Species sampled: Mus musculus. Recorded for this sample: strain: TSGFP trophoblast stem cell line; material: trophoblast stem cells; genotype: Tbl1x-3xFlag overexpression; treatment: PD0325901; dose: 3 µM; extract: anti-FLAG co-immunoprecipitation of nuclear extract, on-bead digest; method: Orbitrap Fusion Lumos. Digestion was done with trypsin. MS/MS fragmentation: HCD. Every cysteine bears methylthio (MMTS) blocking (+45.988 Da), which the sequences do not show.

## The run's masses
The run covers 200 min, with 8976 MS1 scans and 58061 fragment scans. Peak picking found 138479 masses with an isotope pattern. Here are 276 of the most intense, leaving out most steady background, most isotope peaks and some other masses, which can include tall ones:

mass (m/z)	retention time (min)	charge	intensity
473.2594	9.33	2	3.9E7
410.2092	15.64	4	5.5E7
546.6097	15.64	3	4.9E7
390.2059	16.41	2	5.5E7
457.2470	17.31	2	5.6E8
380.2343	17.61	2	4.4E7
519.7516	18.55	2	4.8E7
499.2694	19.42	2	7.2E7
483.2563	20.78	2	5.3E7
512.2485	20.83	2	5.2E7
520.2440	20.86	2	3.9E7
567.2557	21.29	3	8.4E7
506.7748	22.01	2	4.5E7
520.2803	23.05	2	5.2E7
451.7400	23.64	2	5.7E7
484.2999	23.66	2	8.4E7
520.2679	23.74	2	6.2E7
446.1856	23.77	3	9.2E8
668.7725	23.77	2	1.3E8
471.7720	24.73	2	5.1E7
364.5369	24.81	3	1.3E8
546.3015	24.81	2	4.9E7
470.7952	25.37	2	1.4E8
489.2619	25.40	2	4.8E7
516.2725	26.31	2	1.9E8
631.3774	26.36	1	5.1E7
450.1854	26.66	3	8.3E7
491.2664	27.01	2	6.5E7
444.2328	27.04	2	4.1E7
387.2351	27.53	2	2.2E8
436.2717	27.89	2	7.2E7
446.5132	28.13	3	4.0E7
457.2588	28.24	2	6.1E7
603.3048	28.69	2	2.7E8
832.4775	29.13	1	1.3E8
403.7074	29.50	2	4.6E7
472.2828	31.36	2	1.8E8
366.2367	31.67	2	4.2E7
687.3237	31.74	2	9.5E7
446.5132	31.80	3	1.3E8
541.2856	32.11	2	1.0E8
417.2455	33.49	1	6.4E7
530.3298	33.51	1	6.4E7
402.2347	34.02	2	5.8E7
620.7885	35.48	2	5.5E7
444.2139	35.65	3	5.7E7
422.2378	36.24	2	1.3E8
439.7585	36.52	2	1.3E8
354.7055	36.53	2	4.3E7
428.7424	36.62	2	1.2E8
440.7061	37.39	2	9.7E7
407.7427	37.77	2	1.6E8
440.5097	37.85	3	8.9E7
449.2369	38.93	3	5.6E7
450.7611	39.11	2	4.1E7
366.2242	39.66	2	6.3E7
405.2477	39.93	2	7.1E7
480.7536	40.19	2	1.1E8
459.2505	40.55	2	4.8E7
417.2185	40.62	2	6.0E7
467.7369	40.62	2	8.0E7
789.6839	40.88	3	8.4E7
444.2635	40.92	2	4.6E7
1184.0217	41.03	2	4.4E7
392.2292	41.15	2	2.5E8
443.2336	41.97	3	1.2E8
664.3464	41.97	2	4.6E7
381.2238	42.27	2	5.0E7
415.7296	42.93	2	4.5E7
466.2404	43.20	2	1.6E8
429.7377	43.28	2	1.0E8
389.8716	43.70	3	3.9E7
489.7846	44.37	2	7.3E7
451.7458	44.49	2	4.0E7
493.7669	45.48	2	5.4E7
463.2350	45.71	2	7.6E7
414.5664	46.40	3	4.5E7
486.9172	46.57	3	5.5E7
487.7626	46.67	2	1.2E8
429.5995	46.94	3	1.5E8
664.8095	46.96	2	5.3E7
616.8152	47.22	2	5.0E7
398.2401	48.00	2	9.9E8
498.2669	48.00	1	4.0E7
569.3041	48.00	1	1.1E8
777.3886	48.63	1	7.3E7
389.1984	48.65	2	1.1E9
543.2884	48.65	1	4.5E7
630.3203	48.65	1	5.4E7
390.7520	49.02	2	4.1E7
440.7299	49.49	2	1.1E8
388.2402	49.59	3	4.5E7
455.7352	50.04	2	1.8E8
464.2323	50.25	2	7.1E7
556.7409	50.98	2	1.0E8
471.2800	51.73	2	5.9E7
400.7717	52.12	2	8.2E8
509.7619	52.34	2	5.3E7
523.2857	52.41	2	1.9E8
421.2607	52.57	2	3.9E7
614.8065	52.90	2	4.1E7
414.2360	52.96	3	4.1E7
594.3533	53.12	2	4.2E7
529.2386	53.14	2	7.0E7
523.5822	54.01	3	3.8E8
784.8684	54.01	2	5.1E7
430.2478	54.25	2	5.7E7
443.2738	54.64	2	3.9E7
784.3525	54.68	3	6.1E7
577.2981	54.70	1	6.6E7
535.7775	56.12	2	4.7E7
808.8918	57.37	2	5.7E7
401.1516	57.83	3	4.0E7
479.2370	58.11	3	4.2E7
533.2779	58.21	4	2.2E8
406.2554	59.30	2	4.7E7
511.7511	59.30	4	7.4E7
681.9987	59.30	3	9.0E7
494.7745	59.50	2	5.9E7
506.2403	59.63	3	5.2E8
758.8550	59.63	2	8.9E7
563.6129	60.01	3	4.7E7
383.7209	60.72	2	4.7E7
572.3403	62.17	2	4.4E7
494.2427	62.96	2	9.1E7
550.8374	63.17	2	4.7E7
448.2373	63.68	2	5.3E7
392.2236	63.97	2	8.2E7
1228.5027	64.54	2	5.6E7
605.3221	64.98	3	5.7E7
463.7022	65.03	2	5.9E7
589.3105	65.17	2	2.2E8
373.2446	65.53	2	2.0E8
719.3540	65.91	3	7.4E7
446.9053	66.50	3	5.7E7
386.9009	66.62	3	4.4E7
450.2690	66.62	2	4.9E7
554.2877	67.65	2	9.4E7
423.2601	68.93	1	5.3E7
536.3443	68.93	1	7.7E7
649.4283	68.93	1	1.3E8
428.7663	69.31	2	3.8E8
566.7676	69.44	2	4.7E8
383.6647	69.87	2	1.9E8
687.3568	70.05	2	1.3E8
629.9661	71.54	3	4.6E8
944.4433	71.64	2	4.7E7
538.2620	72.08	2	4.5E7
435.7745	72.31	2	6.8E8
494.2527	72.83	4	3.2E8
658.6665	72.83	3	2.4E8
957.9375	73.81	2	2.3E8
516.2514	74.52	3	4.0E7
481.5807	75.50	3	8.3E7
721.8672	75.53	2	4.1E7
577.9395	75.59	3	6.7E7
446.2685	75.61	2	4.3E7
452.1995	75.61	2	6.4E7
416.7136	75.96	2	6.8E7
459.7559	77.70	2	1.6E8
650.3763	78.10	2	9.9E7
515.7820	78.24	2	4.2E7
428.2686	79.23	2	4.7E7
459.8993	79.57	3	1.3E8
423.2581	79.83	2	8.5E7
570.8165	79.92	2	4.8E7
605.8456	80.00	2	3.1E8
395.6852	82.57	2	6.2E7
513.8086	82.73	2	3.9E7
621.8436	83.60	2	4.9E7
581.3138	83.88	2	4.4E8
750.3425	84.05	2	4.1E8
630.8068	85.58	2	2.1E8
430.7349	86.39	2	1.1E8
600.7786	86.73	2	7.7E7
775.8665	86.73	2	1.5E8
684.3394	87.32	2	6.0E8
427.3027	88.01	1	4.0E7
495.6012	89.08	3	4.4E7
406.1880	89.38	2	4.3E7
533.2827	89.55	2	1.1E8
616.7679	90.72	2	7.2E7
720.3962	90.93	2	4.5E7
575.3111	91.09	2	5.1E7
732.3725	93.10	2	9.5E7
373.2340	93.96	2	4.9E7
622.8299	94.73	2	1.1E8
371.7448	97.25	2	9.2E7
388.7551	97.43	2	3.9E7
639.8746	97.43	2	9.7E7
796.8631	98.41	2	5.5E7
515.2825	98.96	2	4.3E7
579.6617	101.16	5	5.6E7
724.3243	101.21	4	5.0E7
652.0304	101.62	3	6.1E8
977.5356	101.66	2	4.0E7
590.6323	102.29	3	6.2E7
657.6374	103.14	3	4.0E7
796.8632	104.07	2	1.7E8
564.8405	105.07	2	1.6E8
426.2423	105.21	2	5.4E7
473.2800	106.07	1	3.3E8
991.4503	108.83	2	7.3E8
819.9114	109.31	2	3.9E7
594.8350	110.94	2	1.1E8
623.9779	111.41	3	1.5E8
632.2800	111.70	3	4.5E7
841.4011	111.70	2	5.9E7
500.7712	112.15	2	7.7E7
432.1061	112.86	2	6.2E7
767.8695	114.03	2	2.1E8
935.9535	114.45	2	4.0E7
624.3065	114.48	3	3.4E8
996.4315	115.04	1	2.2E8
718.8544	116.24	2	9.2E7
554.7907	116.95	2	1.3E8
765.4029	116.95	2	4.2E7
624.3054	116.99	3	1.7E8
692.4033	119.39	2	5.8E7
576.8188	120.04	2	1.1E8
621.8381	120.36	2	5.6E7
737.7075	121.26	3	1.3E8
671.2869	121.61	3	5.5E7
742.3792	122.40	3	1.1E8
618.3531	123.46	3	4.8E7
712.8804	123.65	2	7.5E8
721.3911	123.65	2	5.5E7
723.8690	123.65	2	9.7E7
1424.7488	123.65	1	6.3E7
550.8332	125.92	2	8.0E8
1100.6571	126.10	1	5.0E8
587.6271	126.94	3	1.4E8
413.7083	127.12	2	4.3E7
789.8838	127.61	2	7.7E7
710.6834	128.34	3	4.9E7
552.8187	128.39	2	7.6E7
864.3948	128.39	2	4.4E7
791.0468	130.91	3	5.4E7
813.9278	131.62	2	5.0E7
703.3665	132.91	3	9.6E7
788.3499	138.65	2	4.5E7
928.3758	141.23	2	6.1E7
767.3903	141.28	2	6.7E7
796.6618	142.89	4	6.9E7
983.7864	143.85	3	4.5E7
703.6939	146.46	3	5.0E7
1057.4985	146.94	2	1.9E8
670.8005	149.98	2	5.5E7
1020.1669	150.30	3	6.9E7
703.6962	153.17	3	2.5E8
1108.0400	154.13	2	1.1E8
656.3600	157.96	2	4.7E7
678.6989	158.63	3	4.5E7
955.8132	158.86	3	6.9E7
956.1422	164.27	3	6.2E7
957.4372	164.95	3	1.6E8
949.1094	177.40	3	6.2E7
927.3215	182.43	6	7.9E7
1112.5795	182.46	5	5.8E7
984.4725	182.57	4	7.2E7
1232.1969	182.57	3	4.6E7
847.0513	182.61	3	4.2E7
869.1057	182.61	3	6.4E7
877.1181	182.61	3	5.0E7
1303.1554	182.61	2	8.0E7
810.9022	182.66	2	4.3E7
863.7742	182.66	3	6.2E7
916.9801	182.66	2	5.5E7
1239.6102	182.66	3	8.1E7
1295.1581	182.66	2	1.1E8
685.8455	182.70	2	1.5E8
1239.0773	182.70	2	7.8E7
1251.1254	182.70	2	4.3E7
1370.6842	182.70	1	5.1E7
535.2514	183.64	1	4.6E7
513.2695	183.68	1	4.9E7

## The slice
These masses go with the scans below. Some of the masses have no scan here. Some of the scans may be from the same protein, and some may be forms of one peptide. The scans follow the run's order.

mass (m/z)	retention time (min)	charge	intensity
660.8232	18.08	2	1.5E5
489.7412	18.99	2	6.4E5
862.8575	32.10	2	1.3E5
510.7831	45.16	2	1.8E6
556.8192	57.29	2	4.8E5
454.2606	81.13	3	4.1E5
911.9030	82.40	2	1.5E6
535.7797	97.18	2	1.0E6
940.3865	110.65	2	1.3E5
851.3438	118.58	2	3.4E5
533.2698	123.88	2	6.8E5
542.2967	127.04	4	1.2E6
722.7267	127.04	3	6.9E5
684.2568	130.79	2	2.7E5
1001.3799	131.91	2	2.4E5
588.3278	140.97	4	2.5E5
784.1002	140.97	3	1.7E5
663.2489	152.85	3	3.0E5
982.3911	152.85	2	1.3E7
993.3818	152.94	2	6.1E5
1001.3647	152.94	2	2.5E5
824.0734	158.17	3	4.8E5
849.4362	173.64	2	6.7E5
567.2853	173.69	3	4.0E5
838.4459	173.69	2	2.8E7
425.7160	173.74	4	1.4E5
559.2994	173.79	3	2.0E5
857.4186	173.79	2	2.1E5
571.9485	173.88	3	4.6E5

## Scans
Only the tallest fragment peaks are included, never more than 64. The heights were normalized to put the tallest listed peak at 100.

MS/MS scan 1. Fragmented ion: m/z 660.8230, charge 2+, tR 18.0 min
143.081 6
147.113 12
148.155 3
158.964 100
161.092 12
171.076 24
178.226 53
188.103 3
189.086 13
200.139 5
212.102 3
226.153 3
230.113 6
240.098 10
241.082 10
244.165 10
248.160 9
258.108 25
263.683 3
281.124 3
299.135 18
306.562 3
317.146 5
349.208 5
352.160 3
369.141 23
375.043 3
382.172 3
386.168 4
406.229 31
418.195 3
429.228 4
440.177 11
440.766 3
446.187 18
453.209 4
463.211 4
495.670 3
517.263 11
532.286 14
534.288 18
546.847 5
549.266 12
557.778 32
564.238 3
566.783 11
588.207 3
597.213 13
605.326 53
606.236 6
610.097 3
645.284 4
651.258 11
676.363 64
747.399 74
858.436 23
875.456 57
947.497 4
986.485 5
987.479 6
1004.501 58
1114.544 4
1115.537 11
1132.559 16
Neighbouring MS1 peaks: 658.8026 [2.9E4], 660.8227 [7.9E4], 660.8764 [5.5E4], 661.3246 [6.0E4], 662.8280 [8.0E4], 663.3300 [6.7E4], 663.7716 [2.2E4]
Explained peaks:
147.113 → y1+
248.160 → y2+
349.208 → y3+
406.229 → y4+
534.288 → y5+
605.326 → y6+
676.363 → y7+
747.399 → y8+
875.456 → y9+
1004.501 → y10+
1132.559 → y11+
566.783 → y11++
189.086 → b2+
317.146 → b3+
446.187 → b4+
645.284 → b6+
517.263 → y5-NH3+
858.436 → y9-NH3+
429.228 → y9-H2O++
986.485 → y10-H2O+
987.479 → y10-NH3+
1114.544 → y11-H2O+
1115.537 → y11-NH3+
557.778 → y11-H2O++
171.076 → b2-H2O+
299.135 → b3-H2O+
161.092 → a2+
418.195 → a4+
143.081 → internal AA
212.102 → internal TQ-H2O
230.113 → internal TQ
240.098 → internal QE-H2O
258.108 → internal QE
386.168 → internal QEQ
Ranked matches:
  STQEQAAAQGTTK (prob. 99%)
Source protein: HIRA-interacting protein 3 (Hirip3, Q8BLH7)

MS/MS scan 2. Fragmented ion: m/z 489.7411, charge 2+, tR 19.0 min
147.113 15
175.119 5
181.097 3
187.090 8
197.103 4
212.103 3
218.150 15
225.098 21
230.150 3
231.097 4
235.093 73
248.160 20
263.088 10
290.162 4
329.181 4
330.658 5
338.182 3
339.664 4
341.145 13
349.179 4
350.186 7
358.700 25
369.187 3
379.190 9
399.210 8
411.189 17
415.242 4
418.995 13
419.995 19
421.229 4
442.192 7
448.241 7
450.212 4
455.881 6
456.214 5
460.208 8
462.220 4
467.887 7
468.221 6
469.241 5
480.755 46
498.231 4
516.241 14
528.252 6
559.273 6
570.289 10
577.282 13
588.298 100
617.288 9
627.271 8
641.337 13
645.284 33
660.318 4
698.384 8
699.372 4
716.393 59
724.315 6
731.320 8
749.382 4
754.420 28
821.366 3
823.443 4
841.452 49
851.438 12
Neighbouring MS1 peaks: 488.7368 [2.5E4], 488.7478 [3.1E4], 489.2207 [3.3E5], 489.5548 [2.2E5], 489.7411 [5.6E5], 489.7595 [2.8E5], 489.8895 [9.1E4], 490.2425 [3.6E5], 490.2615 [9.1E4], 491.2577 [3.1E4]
Explained peaks:
147.113 → y1+
248.160 → y2+
588.298 → y5+
716.393 → y6+
358.700 → y6++
415.242 → y7++
263.088 → b2+
731.320 → b6+
230.150 → y2-H2O+
570.289 → y5-H2O+
698.384 → y6-H2O+
699.372 → y6-NH3+
350.186 → y6-NH3++
235.093 → a2+
212.103 → internal PN
231.097 → internal ET
341.145 → internal PNE
442.192 → internal PNET
469.241 → internal KPNE
Ranked matches:
  CIKPNETK (prob. 99%)
Source protein: Unconventional myosin-Ie (Myo1e, E9Q634) (or a close relative)
Probably mixed in: HSLLEHSR, 2+, precursor 489.76. Ions: y1+ 175.119, b2+ 225.098, b3+ 338.182, y3+ 399.210, y4+ 528.252, y5+ 641.337, y6+ 754.420, y7+ 841.452

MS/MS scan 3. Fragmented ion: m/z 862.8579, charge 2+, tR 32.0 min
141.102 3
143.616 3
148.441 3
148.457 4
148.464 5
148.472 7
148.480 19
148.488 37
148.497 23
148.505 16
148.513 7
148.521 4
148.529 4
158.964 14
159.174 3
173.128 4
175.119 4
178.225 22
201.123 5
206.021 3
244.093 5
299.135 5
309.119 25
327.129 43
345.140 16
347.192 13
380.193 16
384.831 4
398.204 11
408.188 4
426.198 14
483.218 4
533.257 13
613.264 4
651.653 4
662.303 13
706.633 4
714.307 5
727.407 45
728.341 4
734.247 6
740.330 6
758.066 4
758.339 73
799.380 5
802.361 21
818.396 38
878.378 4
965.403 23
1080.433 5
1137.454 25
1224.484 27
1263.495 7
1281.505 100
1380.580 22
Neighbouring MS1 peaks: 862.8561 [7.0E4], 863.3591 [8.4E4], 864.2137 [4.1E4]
Explained peaks:
347.192 → y3+
533.257 → y5+
662.303 → y6+
878.378 → y8+
965.403 → y9+
1080.433 → y10+
1137.454 → y11+
1224.484 → y12+
1281.505 → y13+
1380.580 → y14+
244.093 → b3+
345.140 → b4+
1263.495 → y13-H2O+
327.129 → b4-H2O+
426.198 → b5-H2O+
483.218 → b6-H2O+
173.128 → internal TV-CO
201.123 → internal TV
Ranked matches:
  EGGTVGSGDSSEEGEAEK (prob. 99%)
Source protein: HIRA-interacting protein 3 (Hirip3, Q8BLH7)

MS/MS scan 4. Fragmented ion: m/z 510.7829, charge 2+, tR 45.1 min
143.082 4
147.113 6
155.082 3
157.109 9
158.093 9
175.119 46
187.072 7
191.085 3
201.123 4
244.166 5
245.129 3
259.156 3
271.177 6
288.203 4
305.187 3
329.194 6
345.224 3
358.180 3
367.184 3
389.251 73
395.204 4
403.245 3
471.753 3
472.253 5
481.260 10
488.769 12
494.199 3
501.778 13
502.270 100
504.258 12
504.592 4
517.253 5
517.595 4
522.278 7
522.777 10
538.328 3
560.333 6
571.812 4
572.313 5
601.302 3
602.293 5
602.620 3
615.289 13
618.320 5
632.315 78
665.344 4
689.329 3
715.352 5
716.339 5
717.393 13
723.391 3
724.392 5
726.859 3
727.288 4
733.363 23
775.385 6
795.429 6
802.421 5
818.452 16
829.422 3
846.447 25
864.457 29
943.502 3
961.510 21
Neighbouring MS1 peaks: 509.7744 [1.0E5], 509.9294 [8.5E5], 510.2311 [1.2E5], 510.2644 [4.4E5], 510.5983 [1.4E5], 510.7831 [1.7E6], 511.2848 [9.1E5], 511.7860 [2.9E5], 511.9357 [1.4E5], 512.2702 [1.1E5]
Explained peaks:
175.119 → y1+
288.203 → y2+
389.251 → y3+
618.320 → y5+
717.393 → y6+
864.457 → y7+
403.245 → b3+
632.315 → b5+
733.363 → b6+
367.184 → b6++
846.447 → b7+
157.109 → y1-H2O+
158.093 → y1-NH3+
271.177 → y2-NH3+
615.289 → b5-NH3+
715.352 → b6-H2O+
716.339 → b6-NH3+
358.180 → b6-H2O++
829.422 → b7-NH3+
818.452 → a7+
501.778 → prec-H2O++
502.270 → prec-NH3++
Ranked matches:
  RFVNDTLR (prob. 99%)
Source protein: Spliceosome-associated protein CWC15 homolog (Cwc15, Q9JHS9)

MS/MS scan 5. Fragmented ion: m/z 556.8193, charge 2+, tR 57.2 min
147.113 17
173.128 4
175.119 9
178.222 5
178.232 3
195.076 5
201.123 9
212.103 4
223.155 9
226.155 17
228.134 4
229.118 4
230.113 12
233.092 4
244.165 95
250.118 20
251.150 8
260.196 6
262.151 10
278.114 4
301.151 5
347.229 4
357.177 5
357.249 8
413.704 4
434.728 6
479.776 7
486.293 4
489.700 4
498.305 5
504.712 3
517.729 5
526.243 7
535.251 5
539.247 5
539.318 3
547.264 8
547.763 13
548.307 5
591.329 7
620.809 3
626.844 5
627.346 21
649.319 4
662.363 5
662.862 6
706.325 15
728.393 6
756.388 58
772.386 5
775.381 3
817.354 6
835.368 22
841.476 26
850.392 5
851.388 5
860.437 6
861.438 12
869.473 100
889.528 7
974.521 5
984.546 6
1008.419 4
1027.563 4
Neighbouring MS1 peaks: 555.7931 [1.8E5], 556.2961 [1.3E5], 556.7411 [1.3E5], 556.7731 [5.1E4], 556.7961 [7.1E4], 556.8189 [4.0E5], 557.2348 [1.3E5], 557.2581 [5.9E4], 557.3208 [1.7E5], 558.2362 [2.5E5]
Explained peaks:
147.113 → y1+
244.165 → y2+
357.249 → y3+
486.293 → y4+
498.305 → b4+
627.346 → b5+
756.388 → b6+
869.473 → b7+
226.155 → y2-H2O+
728.393 → a6+
841.476 → a7+
548.307 → prec-NH3++
201.123 → internal VE-CO
229.118 → internal VE
Ranked matches:
  RLVEEELPK (prob. 99%)
Source protein: HIRA-interacting protein 3 (Hirip3, Q8BLH7)

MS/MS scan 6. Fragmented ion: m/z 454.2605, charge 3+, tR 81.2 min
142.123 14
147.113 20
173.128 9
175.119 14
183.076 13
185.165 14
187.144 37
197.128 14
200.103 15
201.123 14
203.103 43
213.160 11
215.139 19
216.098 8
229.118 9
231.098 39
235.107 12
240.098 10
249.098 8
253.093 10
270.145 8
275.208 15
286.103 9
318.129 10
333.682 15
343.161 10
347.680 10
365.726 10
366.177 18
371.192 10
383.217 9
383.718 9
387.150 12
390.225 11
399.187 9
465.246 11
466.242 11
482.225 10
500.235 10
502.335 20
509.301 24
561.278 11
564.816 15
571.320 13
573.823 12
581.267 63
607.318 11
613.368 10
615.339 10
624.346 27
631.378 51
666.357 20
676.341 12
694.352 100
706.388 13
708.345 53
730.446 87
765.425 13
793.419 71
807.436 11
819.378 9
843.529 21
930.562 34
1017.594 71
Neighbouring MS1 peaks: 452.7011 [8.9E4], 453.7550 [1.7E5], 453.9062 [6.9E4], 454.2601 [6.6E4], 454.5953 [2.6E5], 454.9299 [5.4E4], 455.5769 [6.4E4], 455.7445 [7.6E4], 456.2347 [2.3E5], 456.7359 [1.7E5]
Explained peaks:
147.113 → y1+
275.208 → y2+
502.335 → y4+
631.378 → y5+
730.446 → y6+
365.726 → y6++
843.529 → y7+
930.562 → y8+
1017.594 → y9+
509.301 → y9++
573.823 → y10++
624.346 → y11++
215.139 → b2+
613.368 → y5-H2O+
564.816 → y10-H2O++
615.339 → y11-H2O++
197.128 → b2-H2O+
500.235 → b5-H2O+
187.144 → a2+
318.129 → internal TES
343.161 → internal VEN
Ranked matches:
  ITESSIVENLKK (prob. 99%)
Source protein: Unconventional myosin-Ie (Myo1e, E9Q634)

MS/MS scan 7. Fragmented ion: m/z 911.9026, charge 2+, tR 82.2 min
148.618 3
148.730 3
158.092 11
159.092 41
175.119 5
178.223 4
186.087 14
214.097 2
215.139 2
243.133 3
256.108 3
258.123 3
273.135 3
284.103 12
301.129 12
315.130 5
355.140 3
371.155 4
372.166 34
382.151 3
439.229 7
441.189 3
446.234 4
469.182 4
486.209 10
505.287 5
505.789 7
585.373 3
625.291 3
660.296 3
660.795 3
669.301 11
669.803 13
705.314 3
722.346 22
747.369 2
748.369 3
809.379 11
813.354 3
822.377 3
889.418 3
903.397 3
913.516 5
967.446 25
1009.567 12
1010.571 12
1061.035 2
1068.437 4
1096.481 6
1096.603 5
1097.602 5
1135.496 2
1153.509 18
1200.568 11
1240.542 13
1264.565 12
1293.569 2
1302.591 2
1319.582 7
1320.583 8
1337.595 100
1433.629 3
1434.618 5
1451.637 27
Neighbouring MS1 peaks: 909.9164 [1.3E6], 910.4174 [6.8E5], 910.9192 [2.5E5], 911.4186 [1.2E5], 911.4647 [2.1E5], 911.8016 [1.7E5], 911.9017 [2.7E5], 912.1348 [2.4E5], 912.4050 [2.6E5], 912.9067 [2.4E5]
Explained peaks:
175.119 → y1+
439.229 → y3+
625.291 → y5+
722.346 → y6+
809.379 → y7+
967.446 → y9+
1096.481 → y10+
1153.509 → y11+
1240.542 → y12+
1337.595 → y13+
669.301 → y13++
1451.637 → y14+
186.087 → b2+
372.166 → b3+
486.209 → b4+
705.314 → y6-NH3+
1135.496 → y11-H2O+
1319.582 → y13-H2O+
660.296 → y13-H2O++
1433.629 → y14-H2O+
1434.618 → y14-NH3+
355.140 → b3-NH3+
469.182 → b4-NH3+
158.092 → a2+
903.397 → prec-NH3++
258.123 → internal AW
273.135 → internal WN-CO
301.129 → internal WN
371.155 → internal PSGE
159.092 → imm(W)
660.795 → y13-H2O++ iso1
669.803 → y13++ iso1
1320.583 → y13-H2O+ iso1
Ranked matches:
  NAWNPSGEGTSPGETYR (prob. 99%)
Source protein: HIRA-interacting protein 3 (Hirip3, Q8BLH7)

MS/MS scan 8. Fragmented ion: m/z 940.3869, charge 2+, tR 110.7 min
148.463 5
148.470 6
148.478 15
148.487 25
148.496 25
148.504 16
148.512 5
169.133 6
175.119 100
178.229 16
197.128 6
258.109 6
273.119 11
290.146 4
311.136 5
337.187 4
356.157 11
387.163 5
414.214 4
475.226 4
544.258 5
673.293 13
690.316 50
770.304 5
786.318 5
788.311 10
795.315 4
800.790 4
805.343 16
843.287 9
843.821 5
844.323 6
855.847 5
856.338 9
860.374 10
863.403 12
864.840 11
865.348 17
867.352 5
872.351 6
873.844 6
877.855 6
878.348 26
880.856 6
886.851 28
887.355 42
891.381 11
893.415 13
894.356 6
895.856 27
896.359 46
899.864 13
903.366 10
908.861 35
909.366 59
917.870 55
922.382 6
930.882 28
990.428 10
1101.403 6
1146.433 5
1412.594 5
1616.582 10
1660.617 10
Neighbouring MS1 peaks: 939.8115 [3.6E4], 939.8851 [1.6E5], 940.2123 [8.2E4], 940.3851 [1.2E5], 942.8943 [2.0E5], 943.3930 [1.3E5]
Explained peaks: -
Ranked matches: no reliable match

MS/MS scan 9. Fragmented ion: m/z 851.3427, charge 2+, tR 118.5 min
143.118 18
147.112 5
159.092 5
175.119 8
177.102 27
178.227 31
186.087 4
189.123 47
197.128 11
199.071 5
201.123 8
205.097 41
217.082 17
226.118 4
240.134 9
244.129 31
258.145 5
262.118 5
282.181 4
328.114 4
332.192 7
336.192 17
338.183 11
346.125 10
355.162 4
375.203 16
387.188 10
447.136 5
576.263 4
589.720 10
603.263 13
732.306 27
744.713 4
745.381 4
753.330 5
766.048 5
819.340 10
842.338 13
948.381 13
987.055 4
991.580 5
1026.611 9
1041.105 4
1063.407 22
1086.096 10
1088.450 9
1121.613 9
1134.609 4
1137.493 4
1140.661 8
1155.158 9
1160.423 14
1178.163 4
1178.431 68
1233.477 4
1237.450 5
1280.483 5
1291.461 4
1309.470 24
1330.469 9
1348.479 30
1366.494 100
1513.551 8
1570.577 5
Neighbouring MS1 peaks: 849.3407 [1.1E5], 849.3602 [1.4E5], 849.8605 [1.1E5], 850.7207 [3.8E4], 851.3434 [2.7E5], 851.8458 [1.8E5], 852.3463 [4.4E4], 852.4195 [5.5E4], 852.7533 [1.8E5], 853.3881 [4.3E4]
Explained peaks:
189.123 → y2+
336.192 → y3+
258.145 → b2+
387.188 → b3+
603.263 → b5+
732.306 → b6+
819.340 → b7+
948.381 → b8+
1063.407 → b9+
1178.431 → b10+
589.720 → b10++
1309.470 → b11+
1366.494 → b12+
1513.551 → b13+
1570.577 → b14+
375.203 → y4-H2O+
240.134 → b2-H2O+
1160.423 → b10-H2O+
1291.461 → b11-H2O+
1348.479 → b12-H2O+
842.338 → prec-H2O++
177.102 → internal GF-CO
199.071 → internal ES-H2O
205.097 → internal GF
217.082 → internal ES
262.118 → internal GFG
328.114 → internal EES-H2O
346.125 → internal EES
447.136 → internal SEDD
Ranked matches:
  KEESEESEDDMGFGL (prob. 99%)
Source protein: Large ribosomal subunit protein P1 (Rplp1, P47955)

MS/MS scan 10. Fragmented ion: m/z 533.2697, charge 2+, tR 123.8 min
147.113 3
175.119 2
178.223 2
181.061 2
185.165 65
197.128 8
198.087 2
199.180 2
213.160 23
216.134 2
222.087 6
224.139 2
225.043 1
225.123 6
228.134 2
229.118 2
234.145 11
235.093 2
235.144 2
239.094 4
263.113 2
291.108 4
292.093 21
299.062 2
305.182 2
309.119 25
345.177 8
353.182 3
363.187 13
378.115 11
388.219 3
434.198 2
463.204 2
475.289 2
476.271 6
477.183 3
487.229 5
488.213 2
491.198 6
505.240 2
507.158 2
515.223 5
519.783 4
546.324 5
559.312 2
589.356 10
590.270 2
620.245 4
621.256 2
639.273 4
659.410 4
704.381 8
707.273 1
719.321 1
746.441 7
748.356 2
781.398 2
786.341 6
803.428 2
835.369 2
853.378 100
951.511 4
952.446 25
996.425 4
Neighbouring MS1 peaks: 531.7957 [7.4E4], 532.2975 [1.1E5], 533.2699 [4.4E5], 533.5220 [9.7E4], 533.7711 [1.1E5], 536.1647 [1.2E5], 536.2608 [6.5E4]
Explained peaks:
147.113 → y1+
234.145 → y2+
363.187 → y3+
476.271 → y4+
589.356 → y5+
704.381 → y6+
853.378 → y7+
952.446 → y8+
213.160 → b2+
477.183 → b4+
590.270 → b5+
216.134 → y2-H2O+
345.177 → y3-H2O+
835.369 → y7-H2O+
185.165 → a2+
229.118 → internal DL
378.115 → internal CDL
491.198 → internal CDLI
Ranked matches:
  IVCDLIESK (prob. 99%)
Source protein: Unconventional myosin-Ie (Myo1e, E9Q634)

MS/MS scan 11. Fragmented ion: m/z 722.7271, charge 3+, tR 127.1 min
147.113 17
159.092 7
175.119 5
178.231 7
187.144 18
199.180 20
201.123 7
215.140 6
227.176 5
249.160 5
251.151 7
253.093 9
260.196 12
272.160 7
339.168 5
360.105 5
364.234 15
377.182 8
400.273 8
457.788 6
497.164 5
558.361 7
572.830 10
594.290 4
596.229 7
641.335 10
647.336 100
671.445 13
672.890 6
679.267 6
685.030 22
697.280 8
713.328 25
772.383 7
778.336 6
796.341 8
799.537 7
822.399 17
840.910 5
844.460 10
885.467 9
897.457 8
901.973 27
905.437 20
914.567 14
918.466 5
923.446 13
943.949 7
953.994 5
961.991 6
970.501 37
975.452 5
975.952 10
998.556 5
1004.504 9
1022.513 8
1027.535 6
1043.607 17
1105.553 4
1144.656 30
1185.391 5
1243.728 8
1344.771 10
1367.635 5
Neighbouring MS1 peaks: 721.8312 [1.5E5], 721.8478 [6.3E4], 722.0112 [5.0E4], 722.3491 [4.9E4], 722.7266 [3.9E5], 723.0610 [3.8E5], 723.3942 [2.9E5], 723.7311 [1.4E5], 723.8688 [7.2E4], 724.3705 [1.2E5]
Explained peaks:
147.113 → y1+
260.196 → y2+
187.144 → y3++
558.361 → y5+
671.445 → y6+
799.537 → y7+
400.273 → y7++
914.567 → y8+
457.788 → y8++
1043.607 → y9+
1144.656 → y10+
572.830 → y10++
1243.728 → y11+
1344.771 → y12+
672.890 → y12++
844.460 → y15++
901.973 → y16++
970.501 → y17++
647.336 → y17+++
685.030 → y18+++
227.176 → b2+
364.234 → b3+
594.290 → b5+
822.399 → b7+
923.446 → b8+
1022.513 → b9+
1367.635 → b12+
897.457 → b16++
953.994 → b17++
961.991 → y17-NH3++
905.437 → b8-H2O+
1004.504 → b9-H2O+
1105.553 → b10-H2O+
199.180 → a2+
201.123 → internal VT
251.151 → internal LH
253.093 → internal HD
360.105 → internal DDE
497.164 → internal HDDE
Ranked matches:
  ILHDDEVTVTEDKINALIK (prob. 99%)
Source protein: Large ribosomal subunit protein P1 (Rplp1, P47955)

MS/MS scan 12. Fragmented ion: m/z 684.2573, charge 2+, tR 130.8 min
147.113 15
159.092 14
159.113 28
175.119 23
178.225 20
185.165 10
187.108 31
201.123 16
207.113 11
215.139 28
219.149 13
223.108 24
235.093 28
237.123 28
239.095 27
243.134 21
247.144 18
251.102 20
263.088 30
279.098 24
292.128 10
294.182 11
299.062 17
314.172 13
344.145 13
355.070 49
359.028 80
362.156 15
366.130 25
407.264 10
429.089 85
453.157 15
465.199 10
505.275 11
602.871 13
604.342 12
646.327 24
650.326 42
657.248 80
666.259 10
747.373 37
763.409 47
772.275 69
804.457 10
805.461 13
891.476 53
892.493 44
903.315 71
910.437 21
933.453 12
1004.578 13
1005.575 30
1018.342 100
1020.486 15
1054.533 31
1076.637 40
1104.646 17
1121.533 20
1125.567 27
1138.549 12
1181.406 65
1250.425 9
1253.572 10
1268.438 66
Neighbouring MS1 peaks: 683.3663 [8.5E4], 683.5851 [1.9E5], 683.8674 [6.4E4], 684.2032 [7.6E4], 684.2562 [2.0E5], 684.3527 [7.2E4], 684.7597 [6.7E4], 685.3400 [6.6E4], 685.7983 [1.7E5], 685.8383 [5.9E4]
Explained peaks:
175.119 → y1+
453.157 → y3+
657.248 → y5+
772.275 → y6+
903.315 → y7+
1018.342 → y8+
1181.406 → y9+
1268.438 → y10+
187.108 → b2+
465.199 → b4+
1250.425 → y10-H2O+
159.113 → a2+
366.130 → internal SYD
Ranked matches:
  VSYDMDGFCER (prob. 99%)
Source protein: Unconventional myosin-Ie (Myo1e, E9Q634)

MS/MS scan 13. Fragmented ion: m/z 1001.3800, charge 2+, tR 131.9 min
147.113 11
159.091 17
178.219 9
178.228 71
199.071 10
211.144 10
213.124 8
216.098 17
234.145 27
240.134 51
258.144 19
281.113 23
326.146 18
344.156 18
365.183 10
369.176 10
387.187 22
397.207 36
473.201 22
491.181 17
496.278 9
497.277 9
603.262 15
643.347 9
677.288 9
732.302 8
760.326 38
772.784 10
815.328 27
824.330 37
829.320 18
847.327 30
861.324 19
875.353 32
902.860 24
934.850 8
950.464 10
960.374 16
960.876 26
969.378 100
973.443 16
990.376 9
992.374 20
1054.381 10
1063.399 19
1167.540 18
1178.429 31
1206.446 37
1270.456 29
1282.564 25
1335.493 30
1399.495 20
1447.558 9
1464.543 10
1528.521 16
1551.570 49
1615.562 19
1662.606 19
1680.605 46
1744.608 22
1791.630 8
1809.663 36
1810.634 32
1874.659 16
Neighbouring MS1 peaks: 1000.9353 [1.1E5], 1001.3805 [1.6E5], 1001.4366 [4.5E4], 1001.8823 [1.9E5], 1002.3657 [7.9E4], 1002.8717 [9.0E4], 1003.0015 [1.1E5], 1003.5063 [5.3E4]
Explained peaks: -
Ranked matches: no reliable match

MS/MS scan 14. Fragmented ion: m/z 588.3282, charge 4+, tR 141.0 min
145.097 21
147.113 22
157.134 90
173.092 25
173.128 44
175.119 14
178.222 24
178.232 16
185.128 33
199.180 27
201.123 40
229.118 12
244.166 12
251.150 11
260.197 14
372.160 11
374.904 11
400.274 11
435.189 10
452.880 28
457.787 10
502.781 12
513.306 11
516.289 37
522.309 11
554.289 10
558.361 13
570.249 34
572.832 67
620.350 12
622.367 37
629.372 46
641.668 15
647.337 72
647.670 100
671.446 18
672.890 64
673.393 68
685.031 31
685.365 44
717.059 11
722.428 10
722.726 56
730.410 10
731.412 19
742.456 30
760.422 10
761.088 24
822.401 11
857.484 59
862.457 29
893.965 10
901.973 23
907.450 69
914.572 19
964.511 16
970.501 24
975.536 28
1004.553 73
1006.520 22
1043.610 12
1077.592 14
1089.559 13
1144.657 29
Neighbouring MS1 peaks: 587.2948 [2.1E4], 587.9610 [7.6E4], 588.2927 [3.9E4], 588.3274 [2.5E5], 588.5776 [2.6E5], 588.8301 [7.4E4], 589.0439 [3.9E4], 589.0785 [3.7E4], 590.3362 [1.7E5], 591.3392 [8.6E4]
Relative to scan 11, this peptide measures about 184.12 Da heavier. Shared peaks include that scan's y9+, y10+, y10++, y12++, y16++, y17++, y17+++ and y18+++. Moved by the same mass: that scan's b7+ to 1006.520 (b9+ here).
Explained peaks:
147.113 → y1+
260.197 → y2+
558.361 → y5+
671.446 → y6+
400.274 → y7++
914.572 → y8+
457.787 → y8++
1043.610 → y9+
522.309 → y9++
1144.657 → y10+
572.832 → y10++
622.367 → y11++
672.890 → y12++
722.428 → y13++
901.973 → y16++
970.501 → y17++
647.337 → y17+++
685.031 → y18+++
722.726 → y19+++
760.422 → y20+++
185.128 → b2+
907.450 → b8+
1006.520 → b9+
554.289 → b10++
513.306 → y9-H2O++
1089.559 → b10-H2O+
157.134 → a2+
173.128 → internal VT-CO
201.123 → internal VT
229.118 → internal EV
251.150 → internal LH
647.670 → y17+++ iso1
673.393 → y12++ iso1
685.365 → y18+++ iso1
Ranked matches:
  ALILHDDEVTVTEDKINALIK (prob. 99%)
Source protein: Large ribosomal subunit protein P1 (Rplp1, P47955)

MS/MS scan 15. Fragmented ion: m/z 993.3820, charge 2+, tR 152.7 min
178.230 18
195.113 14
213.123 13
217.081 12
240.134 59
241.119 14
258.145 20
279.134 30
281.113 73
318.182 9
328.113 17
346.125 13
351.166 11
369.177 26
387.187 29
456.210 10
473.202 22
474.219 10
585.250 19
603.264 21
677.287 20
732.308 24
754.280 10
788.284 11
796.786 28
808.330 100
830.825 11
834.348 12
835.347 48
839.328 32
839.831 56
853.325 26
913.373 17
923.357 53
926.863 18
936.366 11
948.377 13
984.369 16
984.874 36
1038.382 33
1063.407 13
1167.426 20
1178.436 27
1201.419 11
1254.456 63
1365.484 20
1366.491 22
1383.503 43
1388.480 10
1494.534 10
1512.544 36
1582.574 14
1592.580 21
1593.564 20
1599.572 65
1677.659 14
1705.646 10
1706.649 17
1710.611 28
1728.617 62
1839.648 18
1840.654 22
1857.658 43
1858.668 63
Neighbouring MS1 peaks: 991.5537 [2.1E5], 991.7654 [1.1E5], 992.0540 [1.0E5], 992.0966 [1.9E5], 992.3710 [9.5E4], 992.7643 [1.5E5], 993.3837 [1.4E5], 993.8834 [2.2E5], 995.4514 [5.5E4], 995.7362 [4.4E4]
Explained peaks: -
Ranked matches: unidentified

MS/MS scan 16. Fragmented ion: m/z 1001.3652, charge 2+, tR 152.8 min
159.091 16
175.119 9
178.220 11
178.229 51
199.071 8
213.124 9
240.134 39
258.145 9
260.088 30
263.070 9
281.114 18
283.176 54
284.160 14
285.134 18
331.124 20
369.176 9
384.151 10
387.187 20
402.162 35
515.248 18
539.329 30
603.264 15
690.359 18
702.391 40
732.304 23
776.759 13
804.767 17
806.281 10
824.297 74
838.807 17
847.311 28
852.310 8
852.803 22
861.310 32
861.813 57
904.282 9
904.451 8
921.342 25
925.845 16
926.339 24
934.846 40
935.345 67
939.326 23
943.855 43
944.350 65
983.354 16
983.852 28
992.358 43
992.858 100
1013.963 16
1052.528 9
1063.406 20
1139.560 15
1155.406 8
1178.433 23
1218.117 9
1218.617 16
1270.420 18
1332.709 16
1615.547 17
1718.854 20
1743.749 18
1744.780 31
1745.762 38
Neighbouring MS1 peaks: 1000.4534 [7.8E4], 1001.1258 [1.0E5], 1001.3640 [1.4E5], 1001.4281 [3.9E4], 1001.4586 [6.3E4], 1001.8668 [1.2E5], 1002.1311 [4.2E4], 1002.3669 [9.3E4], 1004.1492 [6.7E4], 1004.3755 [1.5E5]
Explained peaks: -
Ranked matches: unidentified

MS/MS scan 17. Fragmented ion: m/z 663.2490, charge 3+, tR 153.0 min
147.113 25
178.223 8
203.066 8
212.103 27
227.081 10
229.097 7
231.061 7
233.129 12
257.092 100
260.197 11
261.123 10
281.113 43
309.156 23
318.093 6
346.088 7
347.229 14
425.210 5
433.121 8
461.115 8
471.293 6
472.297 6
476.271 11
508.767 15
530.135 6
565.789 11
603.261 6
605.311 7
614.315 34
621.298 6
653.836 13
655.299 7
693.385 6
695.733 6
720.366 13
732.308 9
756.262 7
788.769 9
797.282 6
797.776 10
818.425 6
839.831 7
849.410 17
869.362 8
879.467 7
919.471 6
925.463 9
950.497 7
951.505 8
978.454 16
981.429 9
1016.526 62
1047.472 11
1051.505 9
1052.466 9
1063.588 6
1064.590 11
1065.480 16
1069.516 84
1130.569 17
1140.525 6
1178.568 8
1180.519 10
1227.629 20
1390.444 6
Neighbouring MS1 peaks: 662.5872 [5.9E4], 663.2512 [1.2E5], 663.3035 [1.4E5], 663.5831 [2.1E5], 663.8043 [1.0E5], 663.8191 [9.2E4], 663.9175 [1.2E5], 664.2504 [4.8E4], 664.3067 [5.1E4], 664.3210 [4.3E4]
Explained peaks:
281.113 → y2+
655.299 → y6+
603.261 → b5+
732.308 → b6+
1390.444 → b12+
695.733 → b12++
797.776 → b14++
229.097 → b4-NH3++
788.769 → b14-H2O++
Ranked matches:
  KEESEESEDDMGFGLFD plus an aluminium ion in place of three protons (+23.958 Da), site not determined (prob. 40%)
Source protein: Large ribosomal subunit protein P1 (Rplp1, P47955), if the peptide is right

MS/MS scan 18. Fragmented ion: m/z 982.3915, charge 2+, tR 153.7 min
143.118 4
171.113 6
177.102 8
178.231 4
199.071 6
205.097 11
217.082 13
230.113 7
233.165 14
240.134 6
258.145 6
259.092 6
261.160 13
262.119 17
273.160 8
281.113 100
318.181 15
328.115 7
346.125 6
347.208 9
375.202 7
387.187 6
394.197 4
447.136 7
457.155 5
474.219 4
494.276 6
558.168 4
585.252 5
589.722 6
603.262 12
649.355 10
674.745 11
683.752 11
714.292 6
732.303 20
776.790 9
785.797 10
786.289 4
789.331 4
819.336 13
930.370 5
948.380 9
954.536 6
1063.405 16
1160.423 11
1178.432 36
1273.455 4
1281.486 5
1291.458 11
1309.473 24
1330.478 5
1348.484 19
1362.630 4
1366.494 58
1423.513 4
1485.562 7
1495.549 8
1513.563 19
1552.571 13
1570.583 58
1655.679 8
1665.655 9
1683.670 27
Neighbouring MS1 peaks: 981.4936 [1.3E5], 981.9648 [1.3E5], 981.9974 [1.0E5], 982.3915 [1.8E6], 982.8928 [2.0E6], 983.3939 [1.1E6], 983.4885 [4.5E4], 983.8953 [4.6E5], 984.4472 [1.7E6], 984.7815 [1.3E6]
Against scan 9, this peptide measures about 262.10 Da heavier. Recurring here: that scan's b8+, b9+, b10+, b10++, b11+, b12+, b13+ and b14+.
Explained peaks:
281.113 → y2+
394.197 → y3+
258.145 → b2+
387.187 → b3+
474.219 → b4+
603.262 → b5+
732.303 → b6+
819.336 → b7+
948.380 → b8+
1063.405 → b9+
1178.432 → b10+
589.722 → b10++
1309.473 → b11+
1366.494 → b12+
683.752 → b12++
1513.563 → b13+
1570.583 → b14+
785.797 → b14++
1683.670 → b15+
240.134 → b2-H2O+
585.252 → b5-H2O+
714.292 → b6-H2O+
930.370 → b8-H2O+
1160.423 → b10-H2O+
1291.458 → b11-H2O+
1348.484 → b12-H2O+
674.745 → b12-H2O++
1495.549 → b13-H2O+
1552.571 → b14-H2O+
776.790 → b14-H2O++
1665.655 → b15-H2O+
1281.486 → a11+
1485.562 → a13+
1655.679 → a15+
143.118 → internal GL-CO
171.113 → internal GL
177.102 → internal GF-CO
199.071 → internal ES-H2O
205.097 → internal GF
217.082 → internal ES
233.165 → internal LF-CO
259.092 → internal EE
261.160 → internal LF
262.119 → internal GFG
318.181 → internal FGL
328.115 → internal EES-H2O
346.125 → internal EES
375.202 → internal GFGL
447.136 → internal SEDD
Ranked matches:
  KEESEESEDDMGFGLFD (prob. 98%)
Source protein: Large ribosomal subunit protein P1 (Rplp1, P47955)

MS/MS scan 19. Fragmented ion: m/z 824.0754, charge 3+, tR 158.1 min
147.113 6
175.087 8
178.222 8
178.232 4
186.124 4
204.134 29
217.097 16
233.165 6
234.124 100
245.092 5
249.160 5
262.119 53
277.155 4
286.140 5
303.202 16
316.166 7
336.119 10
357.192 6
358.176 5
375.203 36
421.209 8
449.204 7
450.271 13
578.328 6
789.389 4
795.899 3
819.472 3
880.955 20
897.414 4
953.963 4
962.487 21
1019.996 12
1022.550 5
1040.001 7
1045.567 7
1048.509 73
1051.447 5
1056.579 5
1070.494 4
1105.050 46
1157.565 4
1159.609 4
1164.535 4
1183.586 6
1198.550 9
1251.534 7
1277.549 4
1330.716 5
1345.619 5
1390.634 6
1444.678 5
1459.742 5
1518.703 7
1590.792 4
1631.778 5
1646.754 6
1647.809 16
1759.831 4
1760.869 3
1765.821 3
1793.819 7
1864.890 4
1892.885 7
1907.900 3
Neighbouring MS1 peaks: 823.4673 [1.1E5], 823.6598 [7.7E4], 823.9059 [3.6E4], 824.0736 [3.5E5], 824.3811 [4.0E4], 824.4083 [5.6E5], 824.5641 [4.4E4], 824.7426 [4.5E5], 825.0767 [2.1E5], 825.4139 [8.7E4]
Explained peaks:
147.113 → y1+
204.134 → y2+
303.202 → y3+
450.271 → y4+
578.328 → y5+
819.472 → y7+
1045.567 → y9+
1330.716 → y11+
1459.742 → y12+
1590.792 → y13+
795.899 → y13++
1647.809 → y14+
880.955 → y15++
962.487 → y16++
1019.996 → y17++
1048.509 → y18++
1105.050 → y19++
262.119 → b2+
375.203 → b3+
1892.885 → b16+
186.124 → y2-H2O+
953.963 → y16-NH3++
1040.001 → y18-NH3++
245.092 → b2-NH3+
357.192 → b3-H2O+
358.176 → b3-NH3+
1251.534 → b11-H2O+
234.124 → a2+
1864.890 → a16+
249.160 → internal YI-CO
277.155 → internal YI
286.140 → internal IGD
336.119 → internal GDY
449.204 → internal IGDY
Ranked matches:
  NFIGDYIGMEERPELQQFVGK (prob. 99%)
Source protein: Unconventional myosin-Ie (Myo1e, E9Q634)

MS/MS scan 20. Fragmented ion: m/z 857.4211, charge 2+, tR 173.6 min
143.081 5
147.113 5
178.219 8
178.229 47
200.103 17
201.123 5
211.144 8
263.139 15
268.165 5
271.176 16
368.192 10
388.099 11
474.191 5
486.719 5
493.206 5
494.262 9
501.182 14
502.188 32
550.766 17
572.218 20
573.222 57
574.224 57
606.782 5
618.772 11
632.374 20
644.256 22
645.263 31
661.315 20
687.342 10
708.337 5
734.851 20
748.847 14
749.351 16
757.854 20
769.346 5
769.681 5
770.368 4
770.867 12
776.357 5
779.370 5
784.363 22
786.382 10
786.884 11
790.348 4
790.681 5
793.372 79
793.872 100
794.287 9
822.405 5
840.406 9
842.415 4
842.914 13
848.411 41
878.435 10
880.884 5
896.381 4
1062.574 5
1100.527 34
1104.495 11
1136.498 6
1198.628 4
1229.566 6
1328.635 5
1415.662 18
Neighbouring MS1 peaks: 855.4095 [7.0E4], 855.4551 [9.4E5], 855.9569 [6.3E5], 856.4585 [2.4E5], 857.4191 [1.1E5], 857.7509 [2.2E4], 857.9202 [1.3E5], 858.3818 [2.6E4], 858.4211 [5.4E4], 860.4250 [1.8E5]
Explained peaks:
147.113 → y1+
632.374 → y6+
1062.574 → y9+
1229.566 → y10+
1328.635 → y11+
1415.662 → y12+
708.337 → y12++
786.382 → y14++
143.081 → b2+
200.103 → b3+
896.381 → b9+
201.123 → y2-NH3+
749.351 → y13-NH3++
368.192 → b5-H2O+
848.411 → prec-H2O++
786.884 → y14++ iso1
Ranked matches:
  AAGVSVEPFWPGLFAK and a calcium ion in place of two protons (+37.947 Da), position not fixed by the fragments (prob. 90%)
Source protein: Large ribosomal subunit protein P1 (Rplp1, P47955)

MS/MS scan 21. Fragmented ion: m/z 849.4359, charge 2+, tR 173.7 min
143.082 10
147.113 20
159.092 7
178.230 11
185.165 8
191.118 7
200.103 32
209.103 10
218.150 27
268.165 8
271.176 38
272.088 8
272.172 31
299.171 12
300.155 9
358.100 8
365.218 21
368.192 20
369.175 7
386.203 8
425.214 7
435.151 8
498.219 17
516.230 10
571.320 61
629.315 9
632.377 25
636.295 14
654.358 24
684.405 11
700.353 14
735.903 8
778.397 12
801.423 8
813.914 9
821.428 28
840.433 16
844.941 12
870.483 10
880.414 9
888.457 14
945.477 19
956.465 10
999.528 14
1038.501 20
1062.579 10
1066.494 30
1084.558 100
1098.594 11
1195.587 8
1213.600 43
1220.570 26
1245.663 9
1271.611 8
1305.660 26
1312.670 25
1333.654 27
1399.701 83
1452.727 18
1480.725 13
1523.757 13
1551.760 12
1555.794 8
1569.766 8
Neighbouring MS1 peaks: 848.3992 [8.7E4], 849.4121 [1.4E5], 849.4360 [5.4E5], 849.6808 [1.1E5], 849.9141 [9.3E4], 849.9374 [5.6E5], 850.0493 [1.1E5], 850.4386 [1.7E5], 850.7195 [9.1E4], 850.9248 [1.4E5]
Compared with scan 20, this peptide measures about 15.97 Da lighter. The peaks in common include that scan's b2+, b3+, y1+, y6+ and y9+. Moved by the same mass, divided by the ion's charge: scan 20's b9+ to 880.414, y10+ to 1213.600, y11+ to 1312.670, y12+ to 1399.701, y12++ to 700.353.
Explained peaks:
147.113 → y1+
218.150 → y2+
365.218 → y3+
632.377 → y6+
1062.579 → y9+
1213.600 → y10+
1312.670 → y11+
1399.701 → y12+
700.353 → y12++
1555.794 → y14+
778.397 → y14++
813.914 → y15++
143.082 → b2+
200.103 → b3+
299.171 → b4+
386.203 → b5+
636.295 → b7+
880.414 → b9+
1066.494 → b10+
1220.570 → b12+
1333.654 → b13+
1480.725 → b14+
1551.760 → b15+
801.423 → y7-NH3+
1195.587 → y10-H2O+
368.192 → b5-H2O+
271.176 → a4+
1038.501 → a10+
1305.660 → a13+
1452.727 → a14+
1523.757 → a15+
840.433 → prec-H2O++
268.165 → internal PGL
159.092 → imm(W)
Ranked matches:
  AAGVSVEPFWPGLFAK, carrying a sodium ion in place of a proton (+21.982 Da) at an undetermined site (prob. 90%)
Source protein: Large ribosomal subunit protein P1 (Rplp1, P47955)

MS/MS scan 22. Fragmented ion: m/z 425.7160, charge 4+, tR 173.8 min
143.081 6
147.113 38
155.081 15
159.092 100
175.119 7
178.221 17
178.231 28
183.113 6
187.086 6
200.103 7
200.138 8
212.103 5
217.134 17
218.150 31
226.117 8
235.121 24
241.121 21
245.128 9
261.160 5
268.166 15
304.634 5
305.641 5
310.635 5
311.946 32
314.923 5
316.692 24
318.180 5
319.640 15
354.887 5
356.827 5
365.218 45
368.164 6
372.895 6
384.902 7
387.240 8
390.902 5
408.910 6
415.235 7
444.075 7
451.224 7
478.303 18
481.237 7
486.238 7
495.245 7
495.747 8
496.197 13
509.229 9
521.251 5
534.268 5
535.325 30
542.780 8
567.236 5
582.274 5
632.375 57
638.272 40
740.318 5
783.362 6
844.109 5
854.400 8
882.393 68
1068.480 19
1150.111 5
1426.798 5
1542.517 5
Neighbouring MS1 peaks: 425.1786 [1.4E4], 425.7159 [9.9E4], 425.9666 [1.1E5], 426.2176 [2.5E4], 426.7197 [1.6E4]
Against scan 21, this peptide measures about 1.98 Da heavier. The peaks in common include that scan's b2+, b3+, y1+, y2+, y3+ and y6+. Moved by the same mass: scan 21's b7+ to 638.272, b9+ to 882.393, b10+ to 1068.480.
Explained peaks:
147.113 → y1+
218.150 → y2+
365.218 → y3+
183.113 → y3++
478.303 → y4+
535.325 → y5+
268.166 → y5++
632.375 → y6+
316.692 → y6++
143.081 → b2+
200.103 → b3+
638.272 → b7+
882.393 → b9+
1068.480 → b10+
200.138 → y2-H2O+
854.400 → a9+
155.081 → internal PG
217.134 → internal PF-CO
245.128 → internal PF
261.160 → internal LF
318.180 → internal GLF
415.235 → internal PGLF
159.092 → imm(W)
Ranked matches:
  AAGVSVEPFWPGLFAK and an aluminium ion in place of three protons (+23.958 Da), position not fixed by the fragments (prob. 90%)
Source protein: Large ribosomal subunit protein P1 (Rplp1, P47955)

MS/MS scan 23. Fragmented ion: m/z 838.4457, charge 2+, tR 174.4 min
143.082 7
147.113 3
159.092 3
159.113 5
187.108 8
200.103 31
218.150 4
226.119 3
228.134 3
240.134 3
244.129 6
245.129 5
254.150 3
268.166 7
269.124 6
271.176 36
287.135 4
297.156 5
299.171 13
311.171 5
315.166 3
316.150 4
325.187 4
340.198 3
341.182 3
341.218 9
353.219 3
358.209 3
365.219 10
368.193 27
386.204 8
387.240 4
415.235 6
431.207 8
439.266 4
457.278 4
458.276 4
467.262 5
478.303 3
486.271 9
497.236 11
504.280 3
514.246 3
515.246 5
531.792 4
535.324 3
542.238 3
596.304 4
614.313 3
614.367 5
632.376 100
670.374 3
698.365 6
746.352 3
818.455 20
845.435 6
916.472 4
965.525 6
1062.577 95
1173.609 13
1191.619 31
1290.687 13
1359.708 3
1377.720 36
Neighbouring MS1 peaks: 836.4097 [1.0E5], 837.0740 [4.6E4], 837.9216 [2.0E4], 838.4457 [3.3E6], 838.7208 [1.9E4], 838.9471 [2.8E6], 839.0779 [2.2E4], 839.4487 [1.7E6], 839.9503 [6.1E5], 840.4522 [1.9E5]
Against scan 21, the neutral mass is about 21.98 Da lighter. Recurring here: scan 21's b3+, b4+, b5+, y1+, y2+, y3+, y6+ and y9+. Moved by the same mass: scan 21's b7+ to 614.313, y10+ to 1191.619, y11+ to 1290.687, y12+ to 1377.720.
Explained peaks:
147.113 → y1+
218.150 → y2+
365.219 → y3+
478.303 → y4+
535.324 → y5+
632.376 → y6+
818.455 → y7+
965.525 → y8+
1062.577 → y9+
531.792 → y9++
1191.619 → y10+
1290.687 → y11+
1377.720 → y12+
143.082 → b2+
200.103 → b3+
299.171 → b4+
386.204 → b5+
614.313 → b7+
1173.609 → y10-H2O+
1359.708 → y12-H2O+
368.193 → b5-H2O+
467.262 → b6-H2O+
271.176 → a4+
358.209 → a5+
159.113 → internal VS-CO
187.108 → internal VS
226.119 → internal GVS-H2O
228.134 → internal AGV
244.129 → internal GVS
245.129 → internal PF
268.166 → internal PGL
315.166 → internal AGVS
316.150 → internal SVE
415.235 → internal PGLF
431.207 → internal PFW
486.271 → internal PGLFA
698.365 → internal PFWPGL
159.092 → imm(W)
Ranked matches:
  AAGVSVEPFWPGLFAK (prob. 99%)
Source protein: Large ribosomal subunit protein P1 (Rplp1, P47955)

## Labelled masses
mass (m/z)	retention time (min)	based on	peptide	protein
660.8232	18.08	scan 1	STQEQAAAQGTTK	Hirip3
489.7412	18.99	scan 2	CIKPNETK	Myo1e (or a close relative)
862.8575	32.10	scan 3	EGGTVGSGDSSEEGEAEK	Hirip3
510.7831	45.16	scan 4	RFVNDTLR	Cwc15
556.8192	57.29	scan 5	RLVEEELPK	Hirip3
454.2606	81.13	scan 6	ITESSIVENLKK	Myo1e
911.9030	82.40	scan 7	NAWNPSGEGTSPGETYR	Hirip3
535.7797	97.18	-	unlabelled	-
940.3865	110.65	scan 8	unlabelled	-
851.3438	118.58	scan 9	KEESEESEDDMGFGL	Rplp1
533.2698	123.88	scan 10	IVCDLIESK	Myo1e
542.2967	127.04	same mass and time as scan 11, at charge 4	ILHDDEVTVTEDKINALIK	Rplp1
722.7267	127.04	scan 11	ILHDDEVTVTEDKINALIK	Rplp1
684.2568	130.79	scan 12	VSYDMDGFCER	Myo1e
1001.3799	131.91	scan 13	unlabelled	-
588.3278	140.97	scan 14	ALILHDDEVTVTEDKINALIK	Rplp1
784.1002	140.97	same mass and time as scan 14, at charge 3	ALILHDDEVTVTEDKINALIK	Rplp1
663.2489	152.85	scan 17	KEESEESEDDMGFGLFD with an aluminium ion in place of three protons (+23.958 Da); the site is not settled (only a guess)	Rplp1, if the peptide is right
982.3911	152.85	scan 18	KEESEESEDDMGFGLFD	Rplp1
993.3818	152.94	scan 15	unlabelled	-
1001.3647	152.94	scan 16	unlabelled	-
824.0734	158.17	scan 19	NFIGDYIGMEERPELQQFVGK	Myo1e
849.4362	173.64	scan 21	AAGVSVEPFWPGLFAK with a sodium ion in place of a proton (+21.982 Da); the site is not settled	Rplp1
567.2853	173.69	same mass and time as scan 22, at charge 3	AAGVSVEPFWPGLFAK and an aluminium ion in place of three protons (+23.958 Da), position not fixed by the fragments	Rplp1
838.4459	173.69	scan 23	AAGVSVEPFWPGLFAK	Rplp1
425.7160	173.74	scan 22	AAGVSVEPFWPGLFAK with an aluminium ion in place of three protons (+23.958 Da); the site is not settled	Rplp1
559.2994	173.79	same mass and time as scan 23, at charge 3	AAGVSVEPFWPGLFAK	Rplp1
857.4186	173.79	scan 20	AAGVSVEPFWPGLFAK and a calcium ion in place of two protons (+37.947 Da), position not fixed by the fragments	Rplp1
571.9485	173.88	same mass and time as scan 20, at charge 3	AAGVSVEPFWPGLFAK + a calcium ion in place of two protons (+37.947 Da) (site open)	Rplp1

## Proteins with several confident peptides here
- Scans 1, 3, 5 and 7: 4 peptides of HIRA-interacting protein 3 (Hirip3, Q8BLH7). These scans cover residues 52-60, 286-303, 366-378 and 554-570 of its 601 residues.
- Scans 2, 6, 10, 12 and 19: 5 peptides of Unconventional myosin-Ie (Myo1e, E9Q634). These scans cover residues 30-41, 445-453, 511-521, 586-593 and 740-760 of its 1107 residues. 1 of the peptides could also come from a close relative.
- Scans 9, 11, 14, 18, 20, 21, 22 and 23: 5 peptides of Large ribosomal subunit protein P1 (Rplp1, P47955). These scans cover residues 13-49 and 98-114 of its 114 residues. Scan 17 may belong here too.